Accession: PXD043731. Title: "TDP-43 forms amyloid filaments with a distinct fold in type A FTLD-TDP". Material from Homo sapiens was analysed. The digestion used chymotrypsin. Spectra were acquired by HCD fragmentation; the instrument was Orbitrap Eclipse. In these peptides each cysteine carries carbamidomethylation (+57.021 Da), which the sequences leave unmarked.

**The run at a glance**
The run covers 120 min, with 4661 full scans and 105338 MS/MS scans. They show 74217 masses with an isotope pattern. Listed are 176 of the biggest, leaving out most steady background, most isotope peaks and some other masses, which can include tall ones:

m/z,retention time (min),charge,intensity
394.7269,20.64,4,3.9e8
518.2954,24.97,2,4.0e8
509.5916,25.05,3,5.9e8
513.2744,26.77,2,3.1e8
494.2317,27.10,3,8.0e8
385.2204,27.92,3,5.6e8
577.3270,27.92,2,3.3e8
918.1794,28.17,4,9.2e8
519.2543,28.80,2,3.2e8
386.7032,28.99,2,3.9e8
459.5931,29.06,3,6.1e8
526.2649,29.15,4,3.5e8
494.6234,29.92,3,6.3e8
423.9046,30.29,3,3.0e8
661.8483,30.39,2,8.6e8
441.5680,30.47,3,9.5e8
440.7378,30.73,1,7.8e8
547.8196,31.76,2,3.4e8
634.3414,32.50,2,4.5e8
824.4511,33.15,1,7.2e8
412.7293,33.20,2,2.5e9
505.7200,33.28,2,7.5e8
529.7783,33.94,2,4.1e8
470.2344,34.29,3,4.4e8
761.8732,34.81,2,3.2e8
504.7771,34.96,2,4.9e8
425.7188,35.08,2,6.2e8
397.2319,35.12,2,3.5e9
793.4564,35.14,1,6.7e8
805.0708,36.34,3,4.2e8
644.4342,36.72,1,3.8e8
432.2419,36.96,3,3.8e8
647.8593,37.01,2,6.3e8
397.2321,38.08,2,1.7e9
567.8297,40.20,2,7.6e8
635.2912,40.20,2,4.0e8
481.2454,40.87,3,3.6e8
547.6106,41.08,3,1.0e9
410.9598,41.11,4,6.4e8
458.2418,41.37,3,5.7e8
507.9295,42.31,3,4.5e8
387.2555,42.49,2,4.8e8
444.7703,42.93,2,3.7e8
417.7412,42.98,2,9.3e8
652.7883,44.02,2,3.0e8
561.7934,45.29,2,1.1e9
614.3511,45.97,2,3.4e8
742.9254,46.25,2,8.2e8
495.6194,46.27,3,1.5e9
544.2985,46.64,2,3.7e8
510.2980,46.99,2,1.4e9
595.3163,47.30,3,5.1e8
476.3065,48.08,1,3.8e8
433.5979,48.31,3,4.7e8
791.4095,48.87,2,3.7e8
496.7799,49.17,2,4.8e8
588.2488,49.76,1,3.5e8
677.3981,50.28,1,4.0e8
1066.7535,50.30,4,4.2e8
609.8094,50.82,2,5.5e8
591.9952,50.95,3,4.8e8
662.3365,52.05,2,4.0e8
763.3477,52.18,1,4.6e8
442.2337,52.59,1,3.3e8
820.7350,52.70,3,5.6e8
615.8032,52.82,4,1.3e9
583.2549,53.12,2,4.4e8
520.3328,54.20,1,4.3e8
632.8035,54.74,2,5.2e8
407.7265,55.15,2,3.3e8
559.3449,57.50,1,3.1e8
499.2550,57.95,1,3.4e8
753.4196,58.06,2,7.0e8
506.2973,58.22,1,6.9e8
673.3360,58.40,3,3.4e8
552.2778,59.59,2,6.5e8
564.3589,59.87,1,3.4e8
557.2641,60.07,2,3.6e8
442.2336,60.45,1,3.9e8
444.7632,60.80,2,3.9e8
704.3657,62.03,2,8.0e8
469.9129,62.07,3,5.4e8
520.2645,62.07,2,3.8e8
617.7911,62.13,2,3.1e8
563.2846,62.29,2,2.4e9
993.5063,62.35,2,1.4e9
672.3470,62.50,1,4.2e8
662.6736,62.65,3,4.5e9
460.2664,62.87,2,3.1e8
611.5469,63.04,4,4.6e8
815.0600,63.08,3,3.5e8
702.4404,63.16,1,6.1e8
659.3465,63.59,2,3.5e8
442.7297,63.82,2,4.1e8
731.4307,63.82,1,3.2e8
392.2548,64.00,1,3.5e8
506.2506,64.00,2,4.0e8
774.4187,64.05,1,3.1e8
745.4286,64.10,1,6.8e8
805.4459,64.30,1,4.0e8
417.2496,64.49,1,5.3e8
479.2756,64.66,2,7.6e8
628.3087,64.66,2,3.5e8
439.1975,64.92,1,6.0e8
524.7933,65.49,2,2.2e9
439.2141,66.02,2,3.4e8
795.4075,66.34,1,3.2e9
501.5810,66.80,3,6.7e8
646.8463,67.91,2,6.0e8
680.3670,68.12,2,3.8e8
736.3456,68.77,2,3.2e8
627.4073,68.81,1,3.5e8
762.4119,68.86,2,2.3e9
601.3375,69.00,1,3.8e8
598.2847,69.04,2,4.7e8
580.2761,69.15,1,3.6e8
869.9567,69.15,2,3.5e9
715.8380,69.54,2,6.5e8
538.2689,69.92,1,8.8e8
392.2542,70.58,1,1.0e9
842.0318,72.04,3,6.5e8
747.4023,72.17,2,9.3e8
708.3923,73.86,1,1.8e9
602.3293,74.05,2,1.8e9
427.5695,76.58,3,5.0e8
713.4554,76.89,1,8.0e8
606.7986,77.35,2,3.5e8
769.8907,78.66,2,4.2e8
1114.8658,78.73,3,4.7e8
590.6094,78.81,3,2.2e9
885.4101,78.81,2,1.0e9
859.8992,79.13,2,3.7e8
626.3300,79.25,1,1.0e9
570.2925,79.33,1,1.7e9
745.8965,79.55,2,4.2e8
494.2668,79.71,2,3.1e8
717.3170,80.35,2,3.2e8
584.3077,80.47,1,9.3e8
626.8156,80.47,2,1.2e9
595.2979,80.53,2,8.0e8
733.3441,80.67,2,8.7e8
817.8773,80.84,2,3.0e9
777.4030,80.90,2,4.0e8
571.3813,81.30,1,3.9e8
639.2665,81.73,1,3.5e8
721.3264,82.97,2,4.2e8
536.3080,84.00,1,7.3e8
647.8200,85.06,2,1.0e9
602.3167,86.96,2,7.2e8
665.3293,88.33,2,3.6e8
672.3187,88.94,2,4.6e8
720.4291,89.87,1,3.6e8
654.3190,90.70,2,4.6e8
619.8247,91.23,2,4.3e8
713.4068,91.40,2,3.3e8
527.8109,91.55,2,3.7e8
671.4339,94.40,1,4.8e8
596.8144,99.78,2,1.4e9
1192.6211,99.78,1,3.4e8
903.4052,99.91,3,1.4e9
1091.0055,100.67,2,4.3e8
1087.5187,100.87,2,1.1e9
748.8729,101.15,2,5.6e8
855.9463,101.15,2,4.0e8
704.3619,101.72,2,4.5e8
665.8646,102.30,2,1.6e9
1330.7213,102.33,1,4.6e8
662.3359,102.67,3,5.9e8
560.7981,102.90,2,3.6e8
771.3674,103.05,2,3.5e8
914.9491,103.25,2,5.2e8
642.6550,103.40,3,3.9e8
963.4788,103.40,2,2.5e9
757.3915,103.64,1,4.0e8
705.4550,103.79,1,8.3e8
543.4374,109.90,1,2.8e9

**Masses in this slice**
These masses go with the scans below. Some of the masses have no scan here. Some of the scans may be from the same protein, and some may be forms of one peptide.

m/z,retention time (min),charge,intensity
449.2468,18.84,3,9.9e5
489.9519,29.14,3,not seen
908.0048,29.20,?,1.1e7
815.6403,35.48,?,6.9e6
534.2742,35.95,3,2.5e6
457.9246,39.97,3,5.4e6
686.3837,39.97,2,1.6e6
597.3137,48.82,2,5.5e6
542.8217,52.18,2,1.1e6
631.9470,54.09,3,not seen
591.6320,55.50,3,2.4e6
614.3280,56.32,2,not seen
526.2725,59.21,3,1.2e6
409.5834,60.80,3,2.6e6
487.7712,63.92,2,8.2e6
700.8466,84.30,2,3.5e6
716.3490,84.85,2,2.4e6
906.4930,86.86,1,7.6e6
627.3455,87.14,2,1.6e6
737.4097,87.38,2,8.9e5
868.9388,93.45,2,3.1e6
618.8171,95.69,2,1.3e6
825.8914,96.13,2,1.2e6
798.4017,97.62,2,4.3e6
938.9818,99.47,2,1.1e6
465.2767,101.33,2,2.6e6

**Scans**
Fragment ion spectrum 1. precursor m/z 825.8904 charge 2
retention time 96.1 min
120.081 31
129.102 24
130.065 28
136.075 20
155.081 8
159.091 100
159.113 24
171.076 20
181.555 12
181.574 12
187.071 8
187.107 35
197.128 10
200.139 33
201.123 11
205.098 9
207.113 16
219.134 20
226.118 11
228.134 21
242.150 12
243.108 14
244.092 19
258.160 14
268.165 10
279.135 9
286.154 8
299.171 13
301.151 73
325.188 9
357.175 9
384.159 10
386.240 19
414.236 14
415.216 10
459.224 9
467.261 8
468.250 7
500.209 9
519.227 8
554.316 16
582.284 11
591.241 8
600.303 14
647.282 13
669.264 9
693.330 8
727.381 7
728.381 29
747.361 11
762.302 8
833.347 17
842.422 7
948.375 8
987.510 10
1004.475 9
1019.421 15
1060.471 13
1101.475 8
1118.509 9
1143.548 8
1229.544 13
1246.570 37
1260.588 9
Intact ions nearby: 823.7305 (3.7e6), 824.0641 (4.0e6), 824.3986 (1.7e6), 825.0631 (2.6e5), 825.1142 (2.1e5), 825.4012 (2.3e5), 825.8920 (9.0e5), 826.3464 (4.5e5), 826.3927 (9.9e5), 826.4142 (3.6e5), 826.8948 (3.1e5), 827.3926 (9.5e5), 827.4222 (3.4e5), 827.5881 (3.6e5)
Peak assignments: y2 at 219.134; b2 at 187.107; b3 at 301.151; b4 at 414.236; b6 at 600.303; b7 at 747.361; b9 at 1004.475; b10 at 1118.509; b11 at 1246.570; y2-H2O at 201.123; b5-H2O at 467.261; b5-NH3 at 468.250; b6-H2O at 582.284; b10-NH3 at 1101.475; b11-NH3 at 1229.544; a2 at 159.113; a4 at 386.240; internal-AD at 187.071; internal-NI-CO at 200.139; internal-NI at 228.134; internal-NQ at 243.108; internal-EN at 244.092; internal-WV-CO at 258.160; internal-WV at 286.154; internal-NIA at 299.171; internal-QENQ at 500.209; immonium F at 120.081; immonium W at 159.091
Shortlist:
  SVNIADFQENQWVT - near certain
From: Replication protein A 70 kDa DNA-binding subunit (RPA1, P27694)

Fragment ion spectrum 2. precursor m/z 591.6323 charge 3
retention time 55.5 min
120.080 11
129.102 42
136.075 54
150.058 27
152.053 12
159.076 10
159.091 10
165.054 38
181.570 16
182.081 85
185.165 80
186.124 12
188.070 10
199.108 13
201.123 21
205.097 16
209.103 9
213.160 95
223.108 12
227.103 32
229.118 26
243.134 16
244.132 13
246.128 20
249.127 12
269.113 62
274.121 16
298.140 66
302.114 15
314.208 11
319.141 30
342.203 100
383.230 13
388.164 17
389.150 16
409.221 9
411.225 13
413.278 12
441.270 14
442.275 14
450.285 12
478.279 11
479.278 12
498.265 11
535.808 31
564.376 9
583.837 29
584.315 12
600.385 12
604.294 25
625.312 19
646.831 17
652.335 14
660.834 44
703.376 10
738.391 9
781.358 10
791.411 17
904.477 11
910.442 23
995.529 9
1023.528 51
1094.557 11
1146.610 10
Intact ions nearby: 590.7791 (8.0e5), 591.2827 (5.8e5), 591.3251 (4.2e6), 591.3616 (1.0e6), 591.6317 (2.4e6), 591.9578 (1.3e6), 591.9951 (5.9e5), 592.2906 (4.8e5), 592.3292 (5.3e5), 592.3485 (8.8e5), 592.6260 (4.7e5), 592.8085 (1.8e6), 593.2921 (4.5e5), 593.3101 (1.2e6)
Peak assignments: y1 at 182.081; y2 at 269.113; b2 at 159.076; b4 at 409.221; b6 at 652.335; b9 at 910.442; b10 at 1023.528; b12++ at 625.312; b13++ at 660.834; a10 at 995.529; internal-PEA at 298.140; internal-IPEA at 411.225; immonium Y at 136.075
Shortlist:
  ASIHKDSGNIPEAIASY - near certain
From: UDP-N-acetylglucosamine--peptide N-acetylglucosaminyltransferase 110 kDa subunit (OGT, O15294)

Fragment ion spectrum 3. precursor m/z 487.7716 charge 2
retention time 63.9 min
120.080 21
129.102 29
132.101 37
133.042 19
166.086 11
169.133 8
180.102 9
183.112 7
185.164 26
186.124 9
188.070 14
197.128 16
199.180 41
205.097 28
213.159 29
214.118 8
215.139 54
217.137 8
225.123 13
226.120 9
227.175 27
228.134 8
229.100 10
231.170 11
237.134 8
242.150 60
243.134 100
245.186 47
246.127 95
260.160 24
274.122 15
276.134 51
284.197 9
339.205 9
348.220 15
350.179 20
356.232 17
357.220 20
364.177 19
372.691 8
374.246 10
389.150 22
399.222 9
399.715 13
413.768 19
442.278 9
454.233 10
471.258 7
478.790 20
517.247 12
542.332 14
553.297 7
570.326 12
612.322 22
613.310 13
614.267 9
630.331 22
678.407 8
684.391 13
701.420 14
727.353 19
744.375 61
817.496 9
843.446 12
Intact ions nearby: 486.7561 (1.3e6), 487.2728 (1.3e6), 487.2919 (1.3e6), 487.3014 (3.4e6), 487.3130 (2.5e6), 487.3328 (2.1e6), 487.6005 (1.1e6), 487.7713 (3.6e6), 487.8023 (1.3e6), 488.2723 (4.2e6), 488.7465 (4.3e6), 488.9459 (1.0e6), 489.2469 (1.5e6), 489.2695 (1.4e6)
Peak assignments: y1 at 132.101; y2 at 231.170; y6 at 701.420; b2 at 274.122; b3 at 389.150; b4 at 517.247; b5 at 630.331; b6 at 744.375; b6++ at 372.691; b7 at 843.446; y2-H2O at 213.159; y6-NH3 at 684.391; b5-H2O at 612.322; b5-NH3 at 613.310; b6-NH3 at 727.353; b6-NH3++ at 364.177; a1 at 133.042; a2 at 246.127; internal-KIN at 356.232; internal-DKIN at 471.258
Shortlist:
  CLDKINVL - near certain
From: UDP-N-acetylglucosamine--peptide N-acetylglucosaminyltransferase 110 kDa subunit (OGT, O15294)

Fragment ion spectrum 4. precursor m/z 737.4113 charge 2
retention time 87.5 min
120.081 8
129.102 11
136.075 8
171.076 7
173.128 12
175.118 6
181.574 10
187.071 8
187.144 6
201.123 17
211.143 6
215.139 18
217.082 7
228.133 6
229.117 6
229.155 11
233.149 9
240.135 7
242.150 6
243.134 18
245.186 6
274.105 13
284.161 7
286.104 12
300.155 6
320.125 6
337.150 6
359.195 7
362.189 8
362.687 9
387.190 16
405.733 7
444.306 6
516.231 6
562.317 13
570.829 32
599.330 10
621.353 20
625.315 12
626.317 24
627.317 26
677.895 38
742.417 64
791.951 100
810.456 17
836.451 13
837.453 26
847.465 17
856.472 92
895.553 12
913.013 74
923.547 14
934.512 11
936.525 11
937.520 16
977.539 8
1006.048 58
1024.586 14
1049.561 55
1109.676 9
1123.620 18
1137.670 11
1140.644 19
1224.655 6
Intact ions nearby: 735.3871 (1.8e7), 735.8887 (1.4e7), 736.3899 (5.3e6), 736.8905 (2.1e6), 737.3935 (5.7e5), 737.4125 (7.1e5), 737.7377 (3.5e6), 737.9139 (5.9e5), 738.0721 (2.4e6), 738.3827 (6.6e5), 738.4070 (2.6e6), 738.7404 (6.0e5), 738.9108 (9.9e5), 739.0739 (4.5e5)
Peak assignments: y3 at 337.150; b2 at 228.133; b7 at 810.456; b7++ at 405.733; b8 at 923.547; b9 at 1024.586; b10 at 1137.670; y3-NH3 at 320.125; a10 at 1109.676; immonium F at 120.081
Shortlist:
  INRGQIQITINGF - likely
From: UDP-N-acetylglucosamine--peptide N-acetylglucosaminyltransferase 110 kDa subunit (OGT, O15294), if the peptide is right

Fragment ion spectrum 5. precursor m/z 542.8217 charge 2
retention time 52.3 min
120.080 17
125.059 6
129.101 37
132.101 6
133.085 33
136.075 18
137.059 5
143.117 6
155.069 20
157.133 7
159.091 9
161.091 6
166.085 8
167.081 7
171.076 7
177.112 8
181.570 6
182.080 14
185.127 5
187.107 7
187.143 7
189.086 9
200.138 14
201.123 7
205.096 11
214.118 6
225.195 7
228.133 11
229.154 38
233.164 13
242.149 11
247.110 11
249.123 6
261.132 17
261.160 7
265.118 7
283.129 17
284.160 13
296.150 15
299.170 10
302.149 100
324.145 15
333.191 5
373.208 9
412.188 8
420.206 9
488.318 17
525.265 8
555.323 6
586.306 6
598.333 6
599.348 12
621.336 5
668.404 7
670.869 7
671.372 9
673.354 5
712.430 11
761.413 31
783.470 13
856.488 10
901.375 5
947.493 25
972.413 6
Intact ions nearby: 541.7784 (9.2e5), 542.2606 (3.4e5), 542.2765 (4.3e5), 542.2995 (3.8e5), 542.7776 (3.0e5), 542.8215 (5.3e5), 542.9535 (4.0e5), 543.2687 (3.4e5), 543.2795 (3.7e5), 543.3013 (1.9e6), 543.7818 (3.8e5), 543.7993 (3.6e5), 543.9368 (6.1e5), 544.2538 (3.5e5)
Peak assignments: y1 at 132.101; y2 at 229.154; y5 at 599.348; y6 at 712.430; y7 at 783.470; b2 at 189.086; b4 at 373.208; b8 at 856.488; b2-H2O at 171.076; b3-H2O at 284.160; a2 at 161.091
Shortlist:
  STLAIKQNPL - near certain
From: UDP-N-acetylglucosamine--peptide N-acetylglucosaminyltransferase 110 kDa subunit (OGT, O15294)

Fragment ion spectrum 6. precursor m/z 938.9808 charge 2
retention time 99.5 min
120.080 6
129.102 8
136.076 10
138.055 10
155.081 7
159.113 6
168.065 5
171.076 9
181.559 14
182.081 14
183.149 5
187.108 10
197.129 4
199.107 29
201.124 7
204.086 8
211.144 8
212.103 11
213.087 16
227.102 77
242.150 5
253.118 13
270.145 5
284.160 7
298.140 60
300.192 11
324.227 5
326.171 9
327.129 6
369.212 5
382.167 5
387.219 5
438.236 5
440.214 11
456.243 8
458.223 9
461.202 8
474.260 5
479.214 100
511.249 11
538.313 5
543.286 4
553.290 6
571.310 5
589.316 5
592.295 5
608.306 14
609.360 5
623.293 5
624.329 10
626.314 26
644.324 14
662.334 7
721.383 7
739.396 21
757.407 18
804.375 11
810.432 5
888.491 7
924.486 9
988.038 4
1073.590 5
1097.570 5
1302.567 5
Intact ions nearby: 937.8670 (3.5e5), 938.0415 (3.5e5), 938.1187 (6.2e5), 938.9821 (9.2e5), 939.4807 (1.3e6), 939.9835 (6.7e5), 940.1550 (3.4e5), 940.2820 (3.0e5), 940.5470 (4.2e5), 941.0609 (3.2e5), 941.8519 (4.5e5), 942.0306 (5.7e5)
Peak assignments: y1 at 182.081; y2 at 253.118; y3 at 382.167; y4 at 479.214; y5 at 592.295; y7 at 804.375; b2 at 187.108; b3 at 300.192; b4 at 387.219; b5 at 474.260; b7 at 662.334; b9 at 888.491; b11 at 1073.590; y4-H2O at 461.202; b4-H2O at 369.212; b5-H2O at 456.243; b6-H2O at 543.286; b7-H2O at 644.324; b8-H2O at 757.407; a2 at 159.113; internal-PEA at 298.140; internal-PDI at 326.171; internal-NPD at 327.129; internal-NPDI at 440.214; immonium Y at 136.076
Shortlist:
  SVLSSSTIIANPDIPEAY - near certain
From: Replication protein A 70 kDa DNA-binding subunit (RPA1, P27694)

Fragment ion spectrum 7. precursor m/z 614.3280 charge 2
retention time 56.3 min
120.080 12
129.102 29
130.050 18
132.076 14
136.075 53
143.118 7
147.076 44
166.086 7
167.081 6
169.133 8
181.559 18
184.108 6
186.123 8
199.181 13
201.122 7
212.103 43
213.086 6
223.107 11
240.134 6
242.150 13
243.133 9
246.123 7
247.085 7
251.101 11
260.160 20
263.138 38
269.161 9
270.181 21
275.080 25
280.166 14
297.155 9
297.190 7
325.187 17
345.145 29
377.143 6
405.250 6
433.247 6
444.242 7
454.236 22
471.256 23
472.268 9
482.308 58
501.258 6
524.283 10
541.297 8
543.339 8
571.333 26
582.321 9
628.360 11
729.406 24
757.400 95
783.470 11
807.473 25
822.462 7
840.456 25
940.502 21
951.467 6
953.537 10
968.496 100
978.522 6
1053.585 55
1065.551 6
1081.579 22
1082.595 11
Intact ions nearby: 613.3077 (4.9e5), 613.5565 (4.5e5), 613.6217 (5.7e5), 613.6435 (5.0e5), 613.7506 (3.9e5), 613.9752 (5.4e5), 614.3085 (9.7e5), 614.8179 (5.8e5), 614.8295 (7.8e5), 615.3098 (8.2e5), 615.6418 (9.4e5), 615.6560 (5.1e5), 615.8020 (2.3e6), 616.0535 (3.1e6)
Peak assignments: y1 at 147.076; y2 at 260.160; y4 at 471.256; b4 at 472.268; b5 at 571.333; b6 at 628.360; b7 at 757.400; b9 at 968.496; b10 at 1081.579; b10++ at 541.297; y1-NH3 at 130.050; y2-H2O at 242.150; y2-NH3 at 243.133; b9-NH3 at 951.467; a5 at 543.339; a7 at 729.406; a9 at 940.502; a10 at 1053.585; internal-PNI at 325.187; immonium F at 120.080
Shortlist:
  RFPAVGEPNIQ - near certain
From: UDP-N-acetylglucosamine--peptide N-acetylglucosaminyltransferase 110 kDa subunit (OGT, O15294)

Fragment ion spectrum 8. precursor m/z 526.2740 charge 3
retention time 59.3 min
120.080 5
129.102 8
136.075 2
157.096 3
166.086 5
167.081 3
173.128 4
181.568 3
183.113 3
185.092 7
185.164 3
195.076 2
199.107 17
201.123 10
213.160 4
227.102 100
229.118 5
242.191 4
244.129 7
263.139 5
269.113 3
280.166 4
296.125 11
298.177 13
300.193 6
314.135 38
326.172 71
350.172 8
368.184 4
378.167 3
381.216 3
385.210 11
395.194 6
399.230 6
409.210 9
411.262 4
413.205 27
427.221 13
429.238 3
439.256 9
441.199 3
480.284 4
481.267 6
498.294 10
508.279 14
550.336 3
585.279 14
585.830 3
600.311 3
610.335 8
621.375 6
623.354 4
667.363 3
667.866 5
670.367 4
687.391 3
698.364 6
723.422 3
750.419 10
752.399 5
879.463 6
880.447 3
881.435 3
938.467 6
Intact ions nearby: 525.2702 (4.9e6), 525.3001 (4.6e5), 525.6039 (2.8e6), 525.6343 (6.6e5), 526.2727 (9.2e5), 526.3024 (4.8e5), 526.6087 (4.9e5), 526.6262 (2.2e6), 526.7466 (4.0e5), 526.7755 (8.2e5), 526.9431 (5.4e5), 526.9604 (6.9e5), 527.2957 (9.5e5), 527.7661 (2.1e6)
Peak assignments: y4 at 550.336; y5 at 621.375; y6 at 750.419; y7 at 879.463; b5 at 585.279; b6 at 698.364; a6 at 670.367; immonium Y at 136.075
Shortlist:
  REQGNIEEAVRLY - very likely
From: UDP-N-acetylglucosamine--peptide N-acetylglucosaminyltransferase 110 kDa subunit (OGT, O15294)

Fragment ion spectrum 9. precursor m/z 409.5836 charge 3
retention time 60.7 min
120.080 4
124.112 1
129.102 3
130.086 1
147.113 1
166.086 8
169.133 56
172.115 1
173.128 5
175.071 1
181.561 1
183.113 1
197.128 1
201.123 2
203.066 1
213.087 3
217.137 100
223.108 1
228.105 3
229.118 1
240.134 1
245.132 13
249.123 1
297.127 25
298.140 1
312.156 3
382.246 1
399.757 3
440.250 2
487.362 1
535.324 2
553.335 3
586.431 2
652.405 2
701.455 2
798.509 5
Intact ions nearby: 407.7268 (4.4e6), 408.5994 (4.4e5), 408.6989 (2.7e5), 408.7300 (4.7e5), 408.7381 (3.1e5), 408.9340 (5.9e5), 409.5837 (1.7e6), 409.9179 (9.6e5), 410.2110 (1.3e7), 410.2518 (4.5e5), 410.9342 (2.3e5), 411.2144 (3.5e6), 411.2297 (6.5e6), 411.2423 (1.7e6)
Peak assignments: y1 at 147.113; y4 at 487.362; y5 at 586.431; y6 at 701.455; y7 at 798.509; y7++ at 399.757; b2 at 229.118; y1-H2O at 129.102; y1-NH3 at 130.086; b3-H2O at 298.140; a2 at 201.123
Shortlist:
  LDSLPDVKIVK - very likely
From: UDP-N-acetylglucosamine--peptide N-acetylglucosaminyltransferase 110 kDa subunit (OGT, O15294)

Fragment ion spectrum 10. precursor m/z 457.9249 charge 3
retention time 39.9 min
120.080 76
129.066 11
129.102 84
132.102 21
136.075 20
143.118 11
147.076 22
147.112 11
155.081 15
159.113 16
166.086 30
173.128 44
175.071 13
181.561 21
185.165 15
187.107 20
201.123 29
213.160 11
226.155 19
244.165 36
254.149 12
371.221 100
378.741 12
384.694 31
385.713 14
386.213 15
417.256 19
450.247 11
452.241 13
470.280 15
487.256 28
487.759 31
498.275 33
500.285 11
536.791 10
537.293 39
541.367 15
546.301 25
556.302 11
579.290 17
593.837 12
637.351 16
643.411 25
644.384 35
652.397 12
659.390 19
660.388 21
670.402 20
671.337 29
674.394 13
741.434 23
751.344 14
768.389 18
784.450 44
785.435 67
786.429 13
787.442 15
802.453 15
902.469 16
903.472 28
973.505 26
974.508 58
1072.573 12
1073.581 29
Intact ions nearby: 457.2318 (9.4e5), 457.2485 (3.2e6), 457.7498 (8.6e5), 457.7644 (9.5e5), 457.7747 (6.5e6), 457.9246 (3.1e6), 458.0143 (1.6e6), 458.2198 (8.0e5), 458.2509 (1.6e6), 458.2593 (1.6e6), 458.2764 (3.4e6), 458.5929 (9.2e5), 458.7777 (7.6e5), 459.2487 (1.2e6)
Peak assignments: y3 at 417.256; y4 at 546.301; y6 at 787.442; y7 at 902.469; y8 at 973.505; y8++ at 487.256; y9 at 1072.573; y9++ at 536.791; b2 at 187.107; y6-NH3++ at 385.713; a2 at 159.113; y8++ isotope at 487.759
Shortlist:
  VSIVADQLEKNR - very likely
From: UDP-N-acetylglucosamine--peptide N-acetylglucosaminyltransferase 110 kDa subunit (OGT, O15294)

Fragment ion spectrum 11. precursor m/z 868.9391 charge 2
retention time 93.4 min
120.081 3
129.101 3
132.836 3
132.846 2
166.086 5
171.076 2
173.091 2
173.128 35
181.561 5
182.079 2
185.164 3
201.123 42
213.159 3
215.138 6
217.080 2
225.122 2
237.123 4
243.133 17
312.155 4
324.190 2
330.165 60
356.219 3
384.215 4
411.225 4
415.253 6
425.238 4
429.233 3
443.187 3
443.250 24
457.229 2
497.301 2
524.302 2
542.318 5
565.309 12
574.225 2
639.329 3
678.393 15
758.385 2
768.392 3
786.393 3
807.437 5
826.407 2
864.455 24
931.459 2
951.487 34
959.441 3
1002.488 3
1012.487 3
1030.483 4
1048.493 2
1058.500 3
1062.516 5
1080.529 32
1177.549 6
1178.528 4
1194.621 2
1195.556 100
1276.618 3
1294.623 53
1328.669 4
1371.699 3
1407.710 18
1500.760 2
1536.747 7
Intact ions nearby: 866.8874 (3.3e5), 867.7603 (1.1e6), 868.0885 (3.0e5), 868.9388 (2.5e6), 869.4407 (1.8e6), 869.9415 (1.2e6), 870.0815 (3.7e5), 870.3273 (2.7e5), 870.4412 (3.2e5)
Peak assignments: y1 at 166.086; y2 at 237.123; y5 at 565.309; y6 at 678.393; y7 at 807.437; y8 at 864.455; y9 at 951.487; y10 at 1080.529; y11 at 1195.556; y12 at 1294.623; y13 at 1407.710; y14 at 1536.747; b2 at 201.123; b3 at 330.165; b4 at 443.250; b5 at 542.318; b7 at 786.393; b12 at 1328.669; b14 at 1500.760; y10-H2O at 1062.516; y11-H2O at 1177.549; y11-NH3 at 1178.528; y12-H2O at 1276.618; b3-H2O at 312.155; b4-H2O at 425.238; b5-H2O at 524.302; b6-H2O at 639.329; a2 at 173.128; a4 at 415.253; internal-AT at 173.091; internal-LV-CO at 185.164; internal-LV at 213.159; internal-LE-CO at 215.138; internal-ES at 217.080; internal-LE-H2O at 225.122; internal-LE at 243.133; internal-LEL at 356.219; internal-ELVD at 457.229; immonium F at 120.081
Shortlist:
  SLELVDESGEIRATAF - near certain
From: Replication protein A 70 kDa DNA-binding subunit (RPA1, P27694)

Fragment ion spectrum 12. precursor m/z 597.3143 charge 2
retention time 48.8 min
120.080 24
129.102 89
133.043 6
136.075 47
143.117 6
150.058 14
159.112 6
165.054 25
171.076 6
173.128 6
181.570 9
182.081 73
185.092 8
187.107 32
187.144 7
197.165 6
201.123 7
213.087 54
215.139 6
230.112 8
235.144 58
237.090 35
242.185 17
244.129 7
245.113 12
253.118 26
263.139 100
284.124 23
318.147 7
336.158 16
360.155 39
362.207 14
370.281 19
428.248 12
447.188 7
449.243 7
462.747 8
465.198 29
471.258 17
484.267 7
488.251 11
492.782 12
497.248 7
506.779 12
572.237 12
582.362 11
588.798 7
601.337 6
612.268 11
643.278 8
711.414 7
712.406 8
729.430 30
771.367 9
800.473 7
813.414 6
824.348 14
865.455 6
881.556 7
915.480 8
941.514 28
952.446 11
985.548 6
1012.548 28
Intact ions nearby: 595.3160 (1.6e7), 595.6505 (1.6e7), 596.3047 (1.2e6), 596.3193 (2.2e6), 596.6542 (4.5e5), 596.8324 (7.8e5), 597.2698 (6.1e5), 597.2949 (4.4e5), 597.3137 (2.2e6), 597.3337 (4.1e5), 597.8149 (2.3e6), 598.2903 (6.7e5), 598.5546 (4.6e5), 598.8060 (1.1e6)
Peak assignments: y1 at 182.081; y2 at 253.118; y4 at 465.198; y5 at 612.268; y7 at 824.348; y8 at 952.446; b2 at 242.185; b3 at 370.281; b5 at 582.362; b6 at 729.430; b8 at 941.514; b8++ at 471.258; b9 at 1012.548; b9++ at 506.779; y4-H2O at 447.188; b6-H2O at 711.414; b6-NH3 at 712.406; b8-NH3++ at 462.747; parent-NH3++ at 588.798; internal-PDA at 284.124; internal-PDF at 360.155; internal-KPDF at 488.251; internal-PDFPD at 572.237; internal-PDFPDA at 643.278; immonium F at 120.080; immonium Y at 136.075
Shortlist:
  KLKPDFPDAY - near certain
From: UDP-N-acetylglucosamine--peptide N-acetylglucosaminyltransferase 110 kDa subunit (OGT, O15294)

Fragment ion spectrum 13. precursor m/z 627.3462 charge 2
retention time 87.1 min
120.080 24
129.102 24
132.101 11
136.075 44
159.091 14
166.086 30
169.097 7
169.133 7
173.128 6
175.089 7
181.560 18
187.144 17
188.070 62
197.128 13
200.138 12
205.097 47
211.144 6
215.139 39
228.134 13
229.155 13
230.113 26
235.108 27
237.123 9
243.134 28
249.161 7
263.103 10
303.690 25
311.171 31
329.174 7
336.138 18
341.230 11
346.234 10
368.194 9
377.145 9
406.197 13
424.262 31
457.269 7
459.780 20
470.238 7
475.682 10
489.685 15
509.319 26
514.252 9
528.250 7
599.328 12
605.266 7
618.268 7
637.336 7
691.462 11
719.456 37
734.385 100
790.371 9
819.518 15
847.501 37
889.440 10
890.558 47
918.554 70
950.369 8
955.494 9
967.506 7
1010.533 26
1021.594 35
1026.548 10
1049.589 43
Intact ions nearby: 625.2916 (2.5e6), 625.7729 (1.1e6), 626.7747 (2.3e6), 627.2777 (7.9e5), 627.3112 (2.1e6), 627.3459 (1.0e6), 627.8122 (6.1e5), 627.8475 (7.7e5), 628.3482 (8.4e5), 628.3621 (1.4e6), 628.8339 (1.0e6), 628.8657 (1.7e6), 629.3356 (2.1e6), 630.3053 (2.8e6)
Peak assignments: y1 at 205.097; y2 at 336.138; b3 at 341.230; b5 at 509.319; b6++ at 303.690; b7 at 719.456; b8++ at 424.262; b9 at 918.554; b9++ at 459.780; b10 at 1049.589; a7 at 691.462; a9 at 890.558; a10 at 1021.594; immonium W at 159.091
Shortlist:
  ALRPAPIQAMW - near certain
From: UDP-N-acetylglucosamine--peptide N-acetylglucosaminyltransferase 110 kDa subunit (OGT, O15294)

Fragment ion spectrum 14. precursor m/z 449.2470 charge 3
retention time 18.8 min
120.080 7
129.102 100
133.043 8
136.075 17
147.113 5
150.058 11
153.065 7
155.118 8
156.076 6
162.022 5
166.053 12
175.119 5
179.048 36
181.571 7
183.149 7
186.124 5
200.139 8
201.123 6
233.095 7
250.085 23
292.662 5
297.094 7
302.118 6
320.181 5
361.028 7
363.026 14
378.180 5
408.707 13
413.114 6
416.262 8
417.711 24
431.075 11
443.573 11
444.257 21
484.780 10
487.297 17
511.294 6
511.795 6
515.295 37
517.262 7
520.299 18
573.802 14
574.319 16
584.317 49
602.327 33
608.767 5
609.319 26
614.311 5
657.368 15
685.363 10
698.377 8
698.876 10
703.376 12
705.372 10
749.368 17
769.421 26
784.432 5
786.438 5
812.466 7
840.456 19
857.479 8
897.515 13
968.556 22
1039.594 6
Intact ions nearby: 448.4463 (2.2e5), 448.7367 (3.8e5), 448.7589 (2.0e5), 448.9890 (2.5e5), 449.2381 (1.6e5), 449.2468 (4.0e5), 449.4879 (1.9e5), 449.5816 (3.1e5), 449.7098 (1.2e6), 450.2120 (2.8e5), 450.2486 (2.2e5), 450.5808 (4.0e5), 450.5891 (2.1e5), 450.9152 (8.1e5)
Peak assignments: y1 at 179.048; y2 at 250.085; y3 at 378.180; y9++ at 517.262; y10++ at 573.802; y11++ at 609.319; b2 at 200.139; b8 at 897.515; b9 at 968.556; b9++ at 484.780; parent-NH3+++ at 443.573; immonium C(cam) at 133.043
Shortlist:
  KALGRLEEAKAC - near certain
From: UDP-N-acetylglucosamine--peptide N-acetylglucosaminyltransferase 110 kDa subunit (OGT, O15294)

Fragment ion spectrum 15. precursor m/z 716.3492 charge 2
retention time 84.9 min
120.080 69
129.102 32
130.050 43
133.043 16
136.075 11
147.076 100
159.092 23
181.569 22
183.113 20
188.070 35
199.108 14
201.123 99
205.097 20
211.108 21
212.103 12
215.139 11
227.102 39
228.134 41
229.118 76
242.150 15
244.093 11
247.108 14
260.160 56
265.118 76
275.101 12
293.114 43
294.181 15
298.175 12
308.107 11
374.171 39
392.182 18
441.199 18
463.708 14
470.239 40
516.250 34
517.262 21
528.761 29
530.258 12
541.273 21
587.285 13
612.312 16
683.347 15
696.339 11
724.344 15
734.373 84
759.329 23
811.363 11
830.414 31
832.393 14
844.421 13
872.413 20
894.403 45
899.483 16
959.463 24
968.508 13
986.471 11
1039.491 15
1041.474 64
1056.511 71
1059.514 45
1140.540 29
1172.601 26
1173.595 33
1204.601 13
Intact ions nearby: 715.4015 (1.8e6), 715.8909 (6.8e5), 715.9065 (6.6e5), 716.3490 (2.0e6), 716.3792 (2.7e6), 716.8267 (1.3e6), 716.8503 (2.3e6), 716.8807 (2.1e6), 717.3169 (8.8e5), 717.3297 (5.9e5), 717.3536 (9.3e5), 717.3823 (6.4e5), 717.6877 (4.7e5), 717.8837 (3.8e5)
Peak assignments: y4 at 470.239; y5 at 541.273; y6 at 612.312; y7 at 683.347; y8 at 830.414; y9 at 959.463; y10 at 1056.511; y10++ at 528.761; b2 at 229.118; y2-H2O at 228.134; y10-NH3 at 1039.491; b2-H2O at 211.108; a2 at 201.123; internal-FPE at 374.171; internal-PEFAAA at 587.285; immonium F at 120.080
Shortlist:
  EVFPEFAAAHSNL - near certain
From: UDP-N-acetylglucosamine--peptide N-acetylglucosaminyltransferase 110 kDa subunit (OGT, O15294)

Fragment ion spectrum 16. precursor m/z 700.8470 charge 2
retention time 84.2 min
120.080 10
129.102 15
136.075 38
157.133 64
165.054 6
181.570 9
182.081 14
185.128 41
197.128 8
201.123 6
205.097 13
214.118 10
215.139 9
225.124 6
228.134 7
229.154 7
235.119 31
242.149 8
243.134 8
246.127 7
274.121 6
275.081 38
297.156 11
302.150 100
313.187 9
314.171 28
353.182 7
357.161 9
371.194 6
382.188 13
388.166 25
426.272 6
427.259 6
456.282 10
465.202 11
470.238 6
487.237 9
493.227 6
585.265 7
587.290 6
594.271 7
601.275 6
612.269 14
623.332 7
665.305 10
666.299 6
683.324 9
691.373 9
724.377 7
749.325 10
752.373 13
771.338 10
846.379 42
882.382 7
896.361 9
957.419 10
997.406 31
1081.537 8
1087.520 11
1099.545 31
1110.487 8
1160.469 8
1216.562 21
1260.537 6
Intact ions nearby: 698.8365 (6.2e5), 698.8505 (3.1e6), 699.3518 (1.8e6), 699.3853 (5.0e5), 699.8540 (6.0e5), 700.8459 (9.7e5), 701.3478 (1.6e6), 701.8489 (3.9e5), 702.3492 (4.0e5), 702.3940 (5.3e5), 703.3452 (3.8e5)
Peak assignments: y1 at 182.081; y4 at 465.202; y5 at 612.269; y6 at 749.325; y7 at 846.379; y9 at 1087.520; y10 at 1216.562; b2 at 185.128; b3 at 314.171; b4 at 427.259; y8-NH3 at 957.419; a2 at 157.133; internal-ELQ-H2O at 353.182; internal-ELQ at 371.194; internal-PHF at 382.188; internal-PHFPD at 594.271; internal-PHFPDA at 665.305; immonium F at 120.080; immonium Y at 136.075
Shortlist:
  AIELQPHFPDAY - near certain
From: UDP-N-acetylglucosamine--peptide N-acetylglucosaminyltransferase 110 kDa subunit (OGT, O15294)

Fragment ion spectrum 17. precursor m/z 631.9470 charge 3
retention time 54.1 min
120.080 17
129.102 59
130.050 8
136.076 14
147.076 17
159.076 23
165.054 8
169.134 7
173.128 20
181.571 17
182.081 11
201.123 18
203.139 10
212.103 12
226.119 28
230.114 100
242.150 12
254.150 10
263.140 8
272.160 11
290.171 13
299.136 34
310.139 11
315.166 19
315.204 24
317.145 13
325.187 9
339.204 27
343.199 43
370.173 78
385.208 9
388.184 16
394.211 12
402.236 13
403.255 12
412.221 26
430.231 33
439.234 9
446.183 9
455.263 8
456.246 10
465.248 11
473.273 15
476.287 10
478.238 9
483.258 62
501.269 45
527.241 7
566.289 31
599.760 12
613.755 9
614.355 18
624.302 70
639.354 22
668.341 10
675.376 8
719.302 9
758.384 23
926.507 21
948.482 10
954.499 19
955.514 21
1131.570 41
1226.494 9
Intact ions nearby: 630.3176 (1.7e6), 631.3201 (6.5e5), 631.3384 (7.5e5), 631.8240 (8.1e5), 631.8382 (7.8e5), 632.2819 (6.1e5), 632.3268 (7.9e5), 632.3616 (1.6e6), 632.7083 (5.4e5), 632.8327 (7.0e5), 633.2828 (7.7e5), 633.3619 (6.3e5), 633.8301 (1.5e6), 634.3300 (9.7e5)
Peak assignments: y1 at 182.081; y5 at 668.341; b2 at 317.145; b2++ at 159.076; b3 at 446.183; b9 at 1226.494; b9++ at 613.755; b11++ at 719.302; y2-NH3++ at 147.076; y3-H2O at 439.234; b2-H2O at 299.136; immonium F at 120.080; immonium Y at 136.076
Shortlist:
  RCEKCDTEFPNFKY - very likely
From: Replication protein A 70 kDa DNA-binding subunit (RPA1, P27694)

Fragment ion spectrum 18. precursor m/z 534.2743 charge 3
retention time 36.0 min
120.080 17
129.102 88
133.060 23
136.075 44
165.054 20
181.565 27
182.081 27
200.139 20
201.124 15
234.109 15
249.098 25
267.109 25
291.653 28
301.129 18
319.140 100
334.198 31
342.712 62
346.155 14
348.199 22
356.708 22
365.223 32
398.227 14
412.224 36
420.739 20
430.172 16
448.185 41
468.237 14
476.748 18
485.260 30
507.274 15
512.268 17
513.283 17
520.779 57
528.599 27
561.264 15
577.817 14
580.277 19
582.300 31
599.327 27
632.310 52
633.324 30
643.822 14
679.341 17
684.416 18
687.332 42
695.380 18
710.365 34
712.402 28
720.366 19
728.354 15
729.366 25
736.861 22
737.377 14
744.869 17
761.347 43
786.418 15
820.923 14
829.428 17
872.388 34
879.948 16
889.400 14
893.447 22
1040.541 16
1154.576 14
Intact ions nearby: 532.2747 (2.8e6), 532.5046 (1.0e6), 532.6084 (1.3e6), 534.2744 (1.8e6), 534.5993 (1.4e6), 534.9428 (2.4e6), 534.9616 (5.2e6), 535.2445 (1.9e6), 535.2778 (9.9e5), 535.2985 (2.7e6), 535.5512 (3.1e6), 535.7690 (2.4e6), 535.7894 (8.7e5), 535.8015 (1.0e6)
Peak assignments: y1 at 182.081; y2 at 319.140; y3 at 448.185; y4 at 561.264; y5 at 632.310; y6 at 761.347; y7 at 889.400; y12++ at 736.861; b5 at 599.327; b6 at 712.402; b6++ at 356.708; b7++ at 420.739; b8++ at 485.260; b9 at 1040.541; b9++ at 520.779; b12++ at 710.365; y2-H2O at 301.129; y3-H2O at 430.172; y7-NH3 at 872.388; y12-NH3++ at 728.354; b5-NH3 at 582.300; b5-NH3++ at 291.653; b6-NH3 at 695.380; b6-NH3++ at 348.199; b7-NH3++ at 412.224; b8-NH3++ at 476.748; b9-NH3++ at 512.268; b11-NH3++ at 633.324; a6 at 684.416; parent-NH3+++ at 528.599; internal-EH-H2O at 249.098; internal-EH at 267.109; immonium Y at 136.075
Shortlist:
  KERGQLQEAIEHY - near certain
From: UDP-N-acetylglucosamine--peptide N-acetylglucosaminyltransferase 110 kDa subunit (OGT, O15294)

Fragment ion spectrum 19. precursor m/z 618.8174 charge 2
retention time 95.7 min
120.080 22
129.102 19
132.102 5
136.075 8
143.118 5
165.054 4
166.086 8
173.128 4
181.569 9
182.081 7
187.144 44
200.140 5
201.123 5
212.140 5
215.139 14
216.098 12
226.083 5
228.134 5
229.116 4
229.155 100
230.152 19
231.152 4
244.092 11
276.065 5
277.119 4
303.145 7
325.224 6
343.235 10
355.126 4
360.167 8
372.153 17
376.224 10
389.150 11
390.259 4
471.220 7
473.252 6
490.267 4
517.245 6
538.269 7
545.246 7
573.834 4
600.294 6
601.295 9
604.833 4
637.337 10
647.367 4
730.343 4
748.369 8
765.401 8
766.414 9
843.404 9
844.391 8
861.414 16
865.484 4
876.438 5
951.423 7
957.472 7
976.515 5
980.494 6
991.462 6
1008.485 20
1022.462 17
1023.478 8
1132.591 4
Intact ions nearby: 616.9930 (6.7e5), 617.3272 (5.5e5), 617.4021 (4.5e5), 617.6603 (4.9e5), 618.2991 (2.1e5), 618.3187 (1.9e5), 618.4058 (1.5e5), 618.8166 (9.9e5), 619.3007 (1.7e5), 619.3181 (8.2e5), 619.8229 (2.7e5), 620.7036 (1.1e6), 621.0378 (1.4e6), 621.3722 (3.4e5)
Peak assignments: y1 at 132.102; y2 at 229.155; y3 at 376.224; y6 at 766.414; y7 at 865.484; b2 at 244.092; b3 at 372.153; b4 at 471.220; b7 at 861.414; b8 at 1008.485; y8-NH3 at 976.515; b2-H2O at 226.083; b3-NH3 at 355.126; b7-H2O at 843.404; b7-NH3 at 844.391; b8-NH3 at 991.462; a2 at 216.098; internal-QV-CO at 200.140; internal-QV at 228.134; internal-VDKF at 490.267; internal-DKFF at 538.269; immonium F at 120.080
Shortlist:
  NEQVDKFFPL - near certain
From: Replication protein A 70 kDa DNA-binding subunit (RPA1, P27694)
Looks chimeric with: TLASDFEIGHF [z=2] - y1 at 166.086; b2 at 215.139; y2 at 303.145; y3 at 360.167; y4 at 473.252; y8 at 951.423; y9 at 1022.462

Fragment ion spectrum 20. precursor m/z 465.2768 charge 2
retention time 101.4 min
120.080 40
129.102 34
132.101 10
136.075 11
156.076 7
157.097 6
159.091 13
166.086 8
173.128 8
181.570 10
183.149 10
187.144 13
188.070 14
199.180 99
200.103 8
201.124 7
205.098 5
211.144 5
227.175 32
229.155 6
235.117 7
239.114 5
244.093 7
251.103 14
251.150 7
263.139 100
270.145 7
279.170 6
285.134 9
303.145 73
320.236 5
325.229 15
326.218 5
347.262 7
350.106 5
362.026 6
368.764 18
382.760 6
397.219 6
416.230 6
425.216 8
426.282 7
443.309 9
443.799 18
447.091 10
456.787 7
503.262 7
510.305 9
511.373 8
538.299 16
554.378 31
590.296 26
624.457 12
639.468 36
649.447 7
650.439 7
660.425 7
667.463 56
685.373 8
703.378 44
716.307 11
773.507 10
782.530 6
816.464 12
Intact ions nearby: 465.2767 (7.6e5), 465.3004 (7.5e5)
Peak assignments: y1 at 166.086; y2 at 303.145; y3 at 416.230; y4 at 503.262; y5 at 590.296; y6 at 703.378; y7 at 816.464; b2 at 227.175; y2-H2O at 285.134; y6-H2O at 685.373; a2 at 199.180; internal-SSIH at 425.216; immonium F at 120.080
Shortlist:
  LLLSSIHF - near certain
From: UDP-N-acetylglucosamine--peptide N-acetylglucosaminyltransferase 110 kDa subunit (OGT, O15294)

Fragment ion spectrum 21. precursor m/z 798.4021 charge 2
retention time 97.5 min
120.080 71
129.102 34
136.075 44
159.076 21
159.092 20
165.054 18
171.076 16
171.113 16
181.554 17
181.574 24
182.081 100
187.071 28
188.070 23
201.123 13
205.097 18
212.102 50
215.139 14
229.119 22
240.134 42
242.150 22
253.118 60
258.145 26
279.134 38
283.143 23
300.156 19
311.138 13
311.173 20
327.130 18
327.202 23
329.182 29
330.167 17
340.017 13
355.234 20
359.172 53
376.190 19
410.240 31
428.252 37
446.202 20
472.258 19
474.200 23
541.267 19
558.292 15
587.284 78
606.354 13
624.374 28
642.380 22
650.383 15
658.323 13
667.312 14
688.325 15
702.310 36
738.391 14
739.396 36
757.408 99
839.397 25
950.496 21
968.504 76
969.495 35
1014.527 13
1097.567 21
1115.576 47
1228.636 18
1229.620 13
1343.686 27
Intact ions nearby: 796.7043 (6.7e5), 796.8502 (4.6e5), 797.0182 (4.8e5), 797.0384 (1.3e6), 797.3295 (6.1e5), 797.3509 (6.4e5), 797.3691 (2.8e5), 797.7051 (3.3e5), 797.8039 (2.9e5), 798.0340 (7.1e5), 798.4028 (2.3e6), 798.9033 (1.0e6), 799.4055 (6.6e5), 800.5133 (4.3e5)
Peak assignments: y1 at 182.081; y2 at 253.118; y7 at 839.397; b2 at 258.145; b3 at 329.182; b4 at 428.252; b6 at 642.380; b7 at 757.408; b9 at 968.504; b10 at 1115.576; b10++ at 558.292; b12 at 1343.686; b2-H2O at 240.134; b3-H2O at 311.173; b4-H2O at 410.240; b6-H2O at 624.374; b7-H2O at 739.396; b9-H2O at 950.496; b10-H2O at 1097.567; internal-DA-CO at 159.076; internal-AV at 171.113; internal-DA at 187.071; internal-VT at 201.123; internal-PN at 212.102; internal-TL at 215.139; internal-LD at 229.119; internal-LDA at 300.156; internal-DPN at 327.130; internal-TLD at 330.167; internal-PNF at 359.172; internal-FLD at 376.190; internal-PNFL at 472.258; internal-DPNF at 474.200; internal-PNFLD at 587.284; internal-PNFLDA at 658.323; immonium F at 120.080; immonium Y at 136.075
Shortlist:
  EKAVTLDPNFLDAY - near certain
From: UDP-N-acetylglucosamine--peptide N-acetylglucosaminyltransferase 110 kDa subunit (OGT, O15294)

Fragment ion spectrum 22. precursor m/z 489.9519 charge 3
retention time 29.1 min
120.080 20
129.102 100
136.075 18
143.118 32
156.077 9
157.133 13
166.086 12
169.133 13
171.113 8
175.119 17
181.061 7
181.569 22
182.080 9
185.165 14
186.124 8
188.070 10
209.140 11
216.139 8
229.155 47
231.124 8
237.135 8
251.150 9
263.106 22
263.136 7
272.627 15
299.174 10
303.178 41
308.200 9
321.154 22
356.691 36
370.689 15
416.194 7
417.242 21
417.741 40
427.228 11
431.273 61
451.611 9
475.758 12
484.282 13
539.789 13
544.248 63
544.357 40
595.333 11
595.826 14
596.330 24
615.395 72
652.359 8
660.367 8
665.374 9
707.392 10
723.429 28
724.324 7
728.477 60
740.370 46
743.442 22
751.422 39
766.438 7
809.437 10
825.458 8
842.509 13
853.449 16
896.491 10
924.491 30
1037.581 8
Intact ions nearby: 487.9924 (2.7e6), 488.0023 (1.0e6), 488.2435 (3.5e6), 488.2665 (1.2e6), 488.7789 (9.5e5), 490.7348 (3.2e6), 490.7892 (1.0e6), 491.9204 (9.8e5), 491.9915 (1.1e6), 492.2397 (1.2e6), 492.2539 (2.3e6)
Peak assignments: y1 at 175.119; y3 at 303.178; y4 at 431.273; y4++ at 216.139; y5 at 544.357; y6 at 615.395; y6++ at 308.200; y7 at 728.477; y13+++ at 451.611; b4 at 416.194; b5 at 544.248; b5++ at 272.627; b6++ at 321.154; b7 at 740.370; b7++ at 370.689; b8 at 853.449; b8++ at 427.228; b9 at 924.491; b10 at 1037.581; a8 at 825.458; a9 at 896.491; internal-KG at 186.124
Shortlist:
  DGSRQPVLAIKGAR - near certain
From: Replication protein A 70 kDa DNA-binding subunit (RPA1, P27694)

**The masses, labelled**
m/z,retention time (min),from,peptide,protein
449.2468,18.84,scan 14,KALGRLEEAKAC,OGT
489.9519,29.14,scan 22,DGSRQPVLAIKGAR,RPA1
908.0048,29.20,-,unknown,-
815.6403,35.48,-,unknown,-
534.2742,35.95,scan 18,KERGQLQEAIEHY,OGT
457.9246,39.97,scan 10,VSIVADQLEKNR,OGT
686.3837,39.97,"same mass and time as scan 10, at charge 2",VSIVADQLEKNR,OGT
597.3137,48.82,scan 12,KLKPDFPDAY,OGT
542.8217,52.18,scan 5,STLAIKQNPL,OGT
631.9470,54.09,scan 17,RCEKCDTEFPNFKY,RPA1
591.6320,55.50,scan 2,ASIHKDSGNIPEAIASY,OGT
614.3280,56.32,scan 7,RFPAVGEPNIQ,OGT
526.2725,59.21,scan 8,REQGNIEEAVRLY,OGT
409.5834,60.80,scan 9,LDSLPDVKIVK,OGT
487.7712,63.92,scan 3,CLDKINVL,OGT
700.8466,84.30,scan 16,AIELQPHFPDAY,OGT
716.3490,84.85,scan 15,EVFPEFAAAHSNL,OGT
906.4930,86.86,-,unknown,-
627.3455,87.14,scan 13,ALRPAPIQAMW,OGT
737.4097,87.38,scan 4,INRGQIQITINGF (uncertain),"OGT, if the peptide is right"
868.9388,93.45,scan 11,SLELVDESGEIRATAF,RPA1
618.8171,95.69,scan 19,NEQVDKFFPL,RPA1
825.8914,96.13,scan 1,SVNIADFQENQWVT,RPA1
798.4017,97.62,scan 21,EKAVTLDPNFLDAY,OGT
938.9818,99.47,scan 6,SVLSSSTIIANPDIPEAY,RPA1
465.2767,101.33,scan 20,LLLSSIHF,OGT

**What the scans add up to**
- Scans 1, 6, 11, 17, 19 and 22: 6 peptides of Replication protein A 70 kDa DNA-binding subunit (RPA1, P27694). These scans cover residues 223-248, 369-382, 392-409, 499-512 and 517-530 of its 616 residues.
- Scans 2, 3, 5, 7, 8, 9, 10, 12, 13, 14, 15, 16, 18, 20 and 21: 15 peptides of UDP-N-acetylglucosamine--peptide N-acetylglucosaminyltransferase 110 kDa subunit (OGT, O15294). These scans cover residues 59-66, 78-87, 100-112, 168-179, 215-228, 285-296, 338-350, 355-367, 436-452, 457-466, 490-501, 531-538, 652-662, 745-755 and 877-887 of its 1046 residues. Scan 4 may belong here too.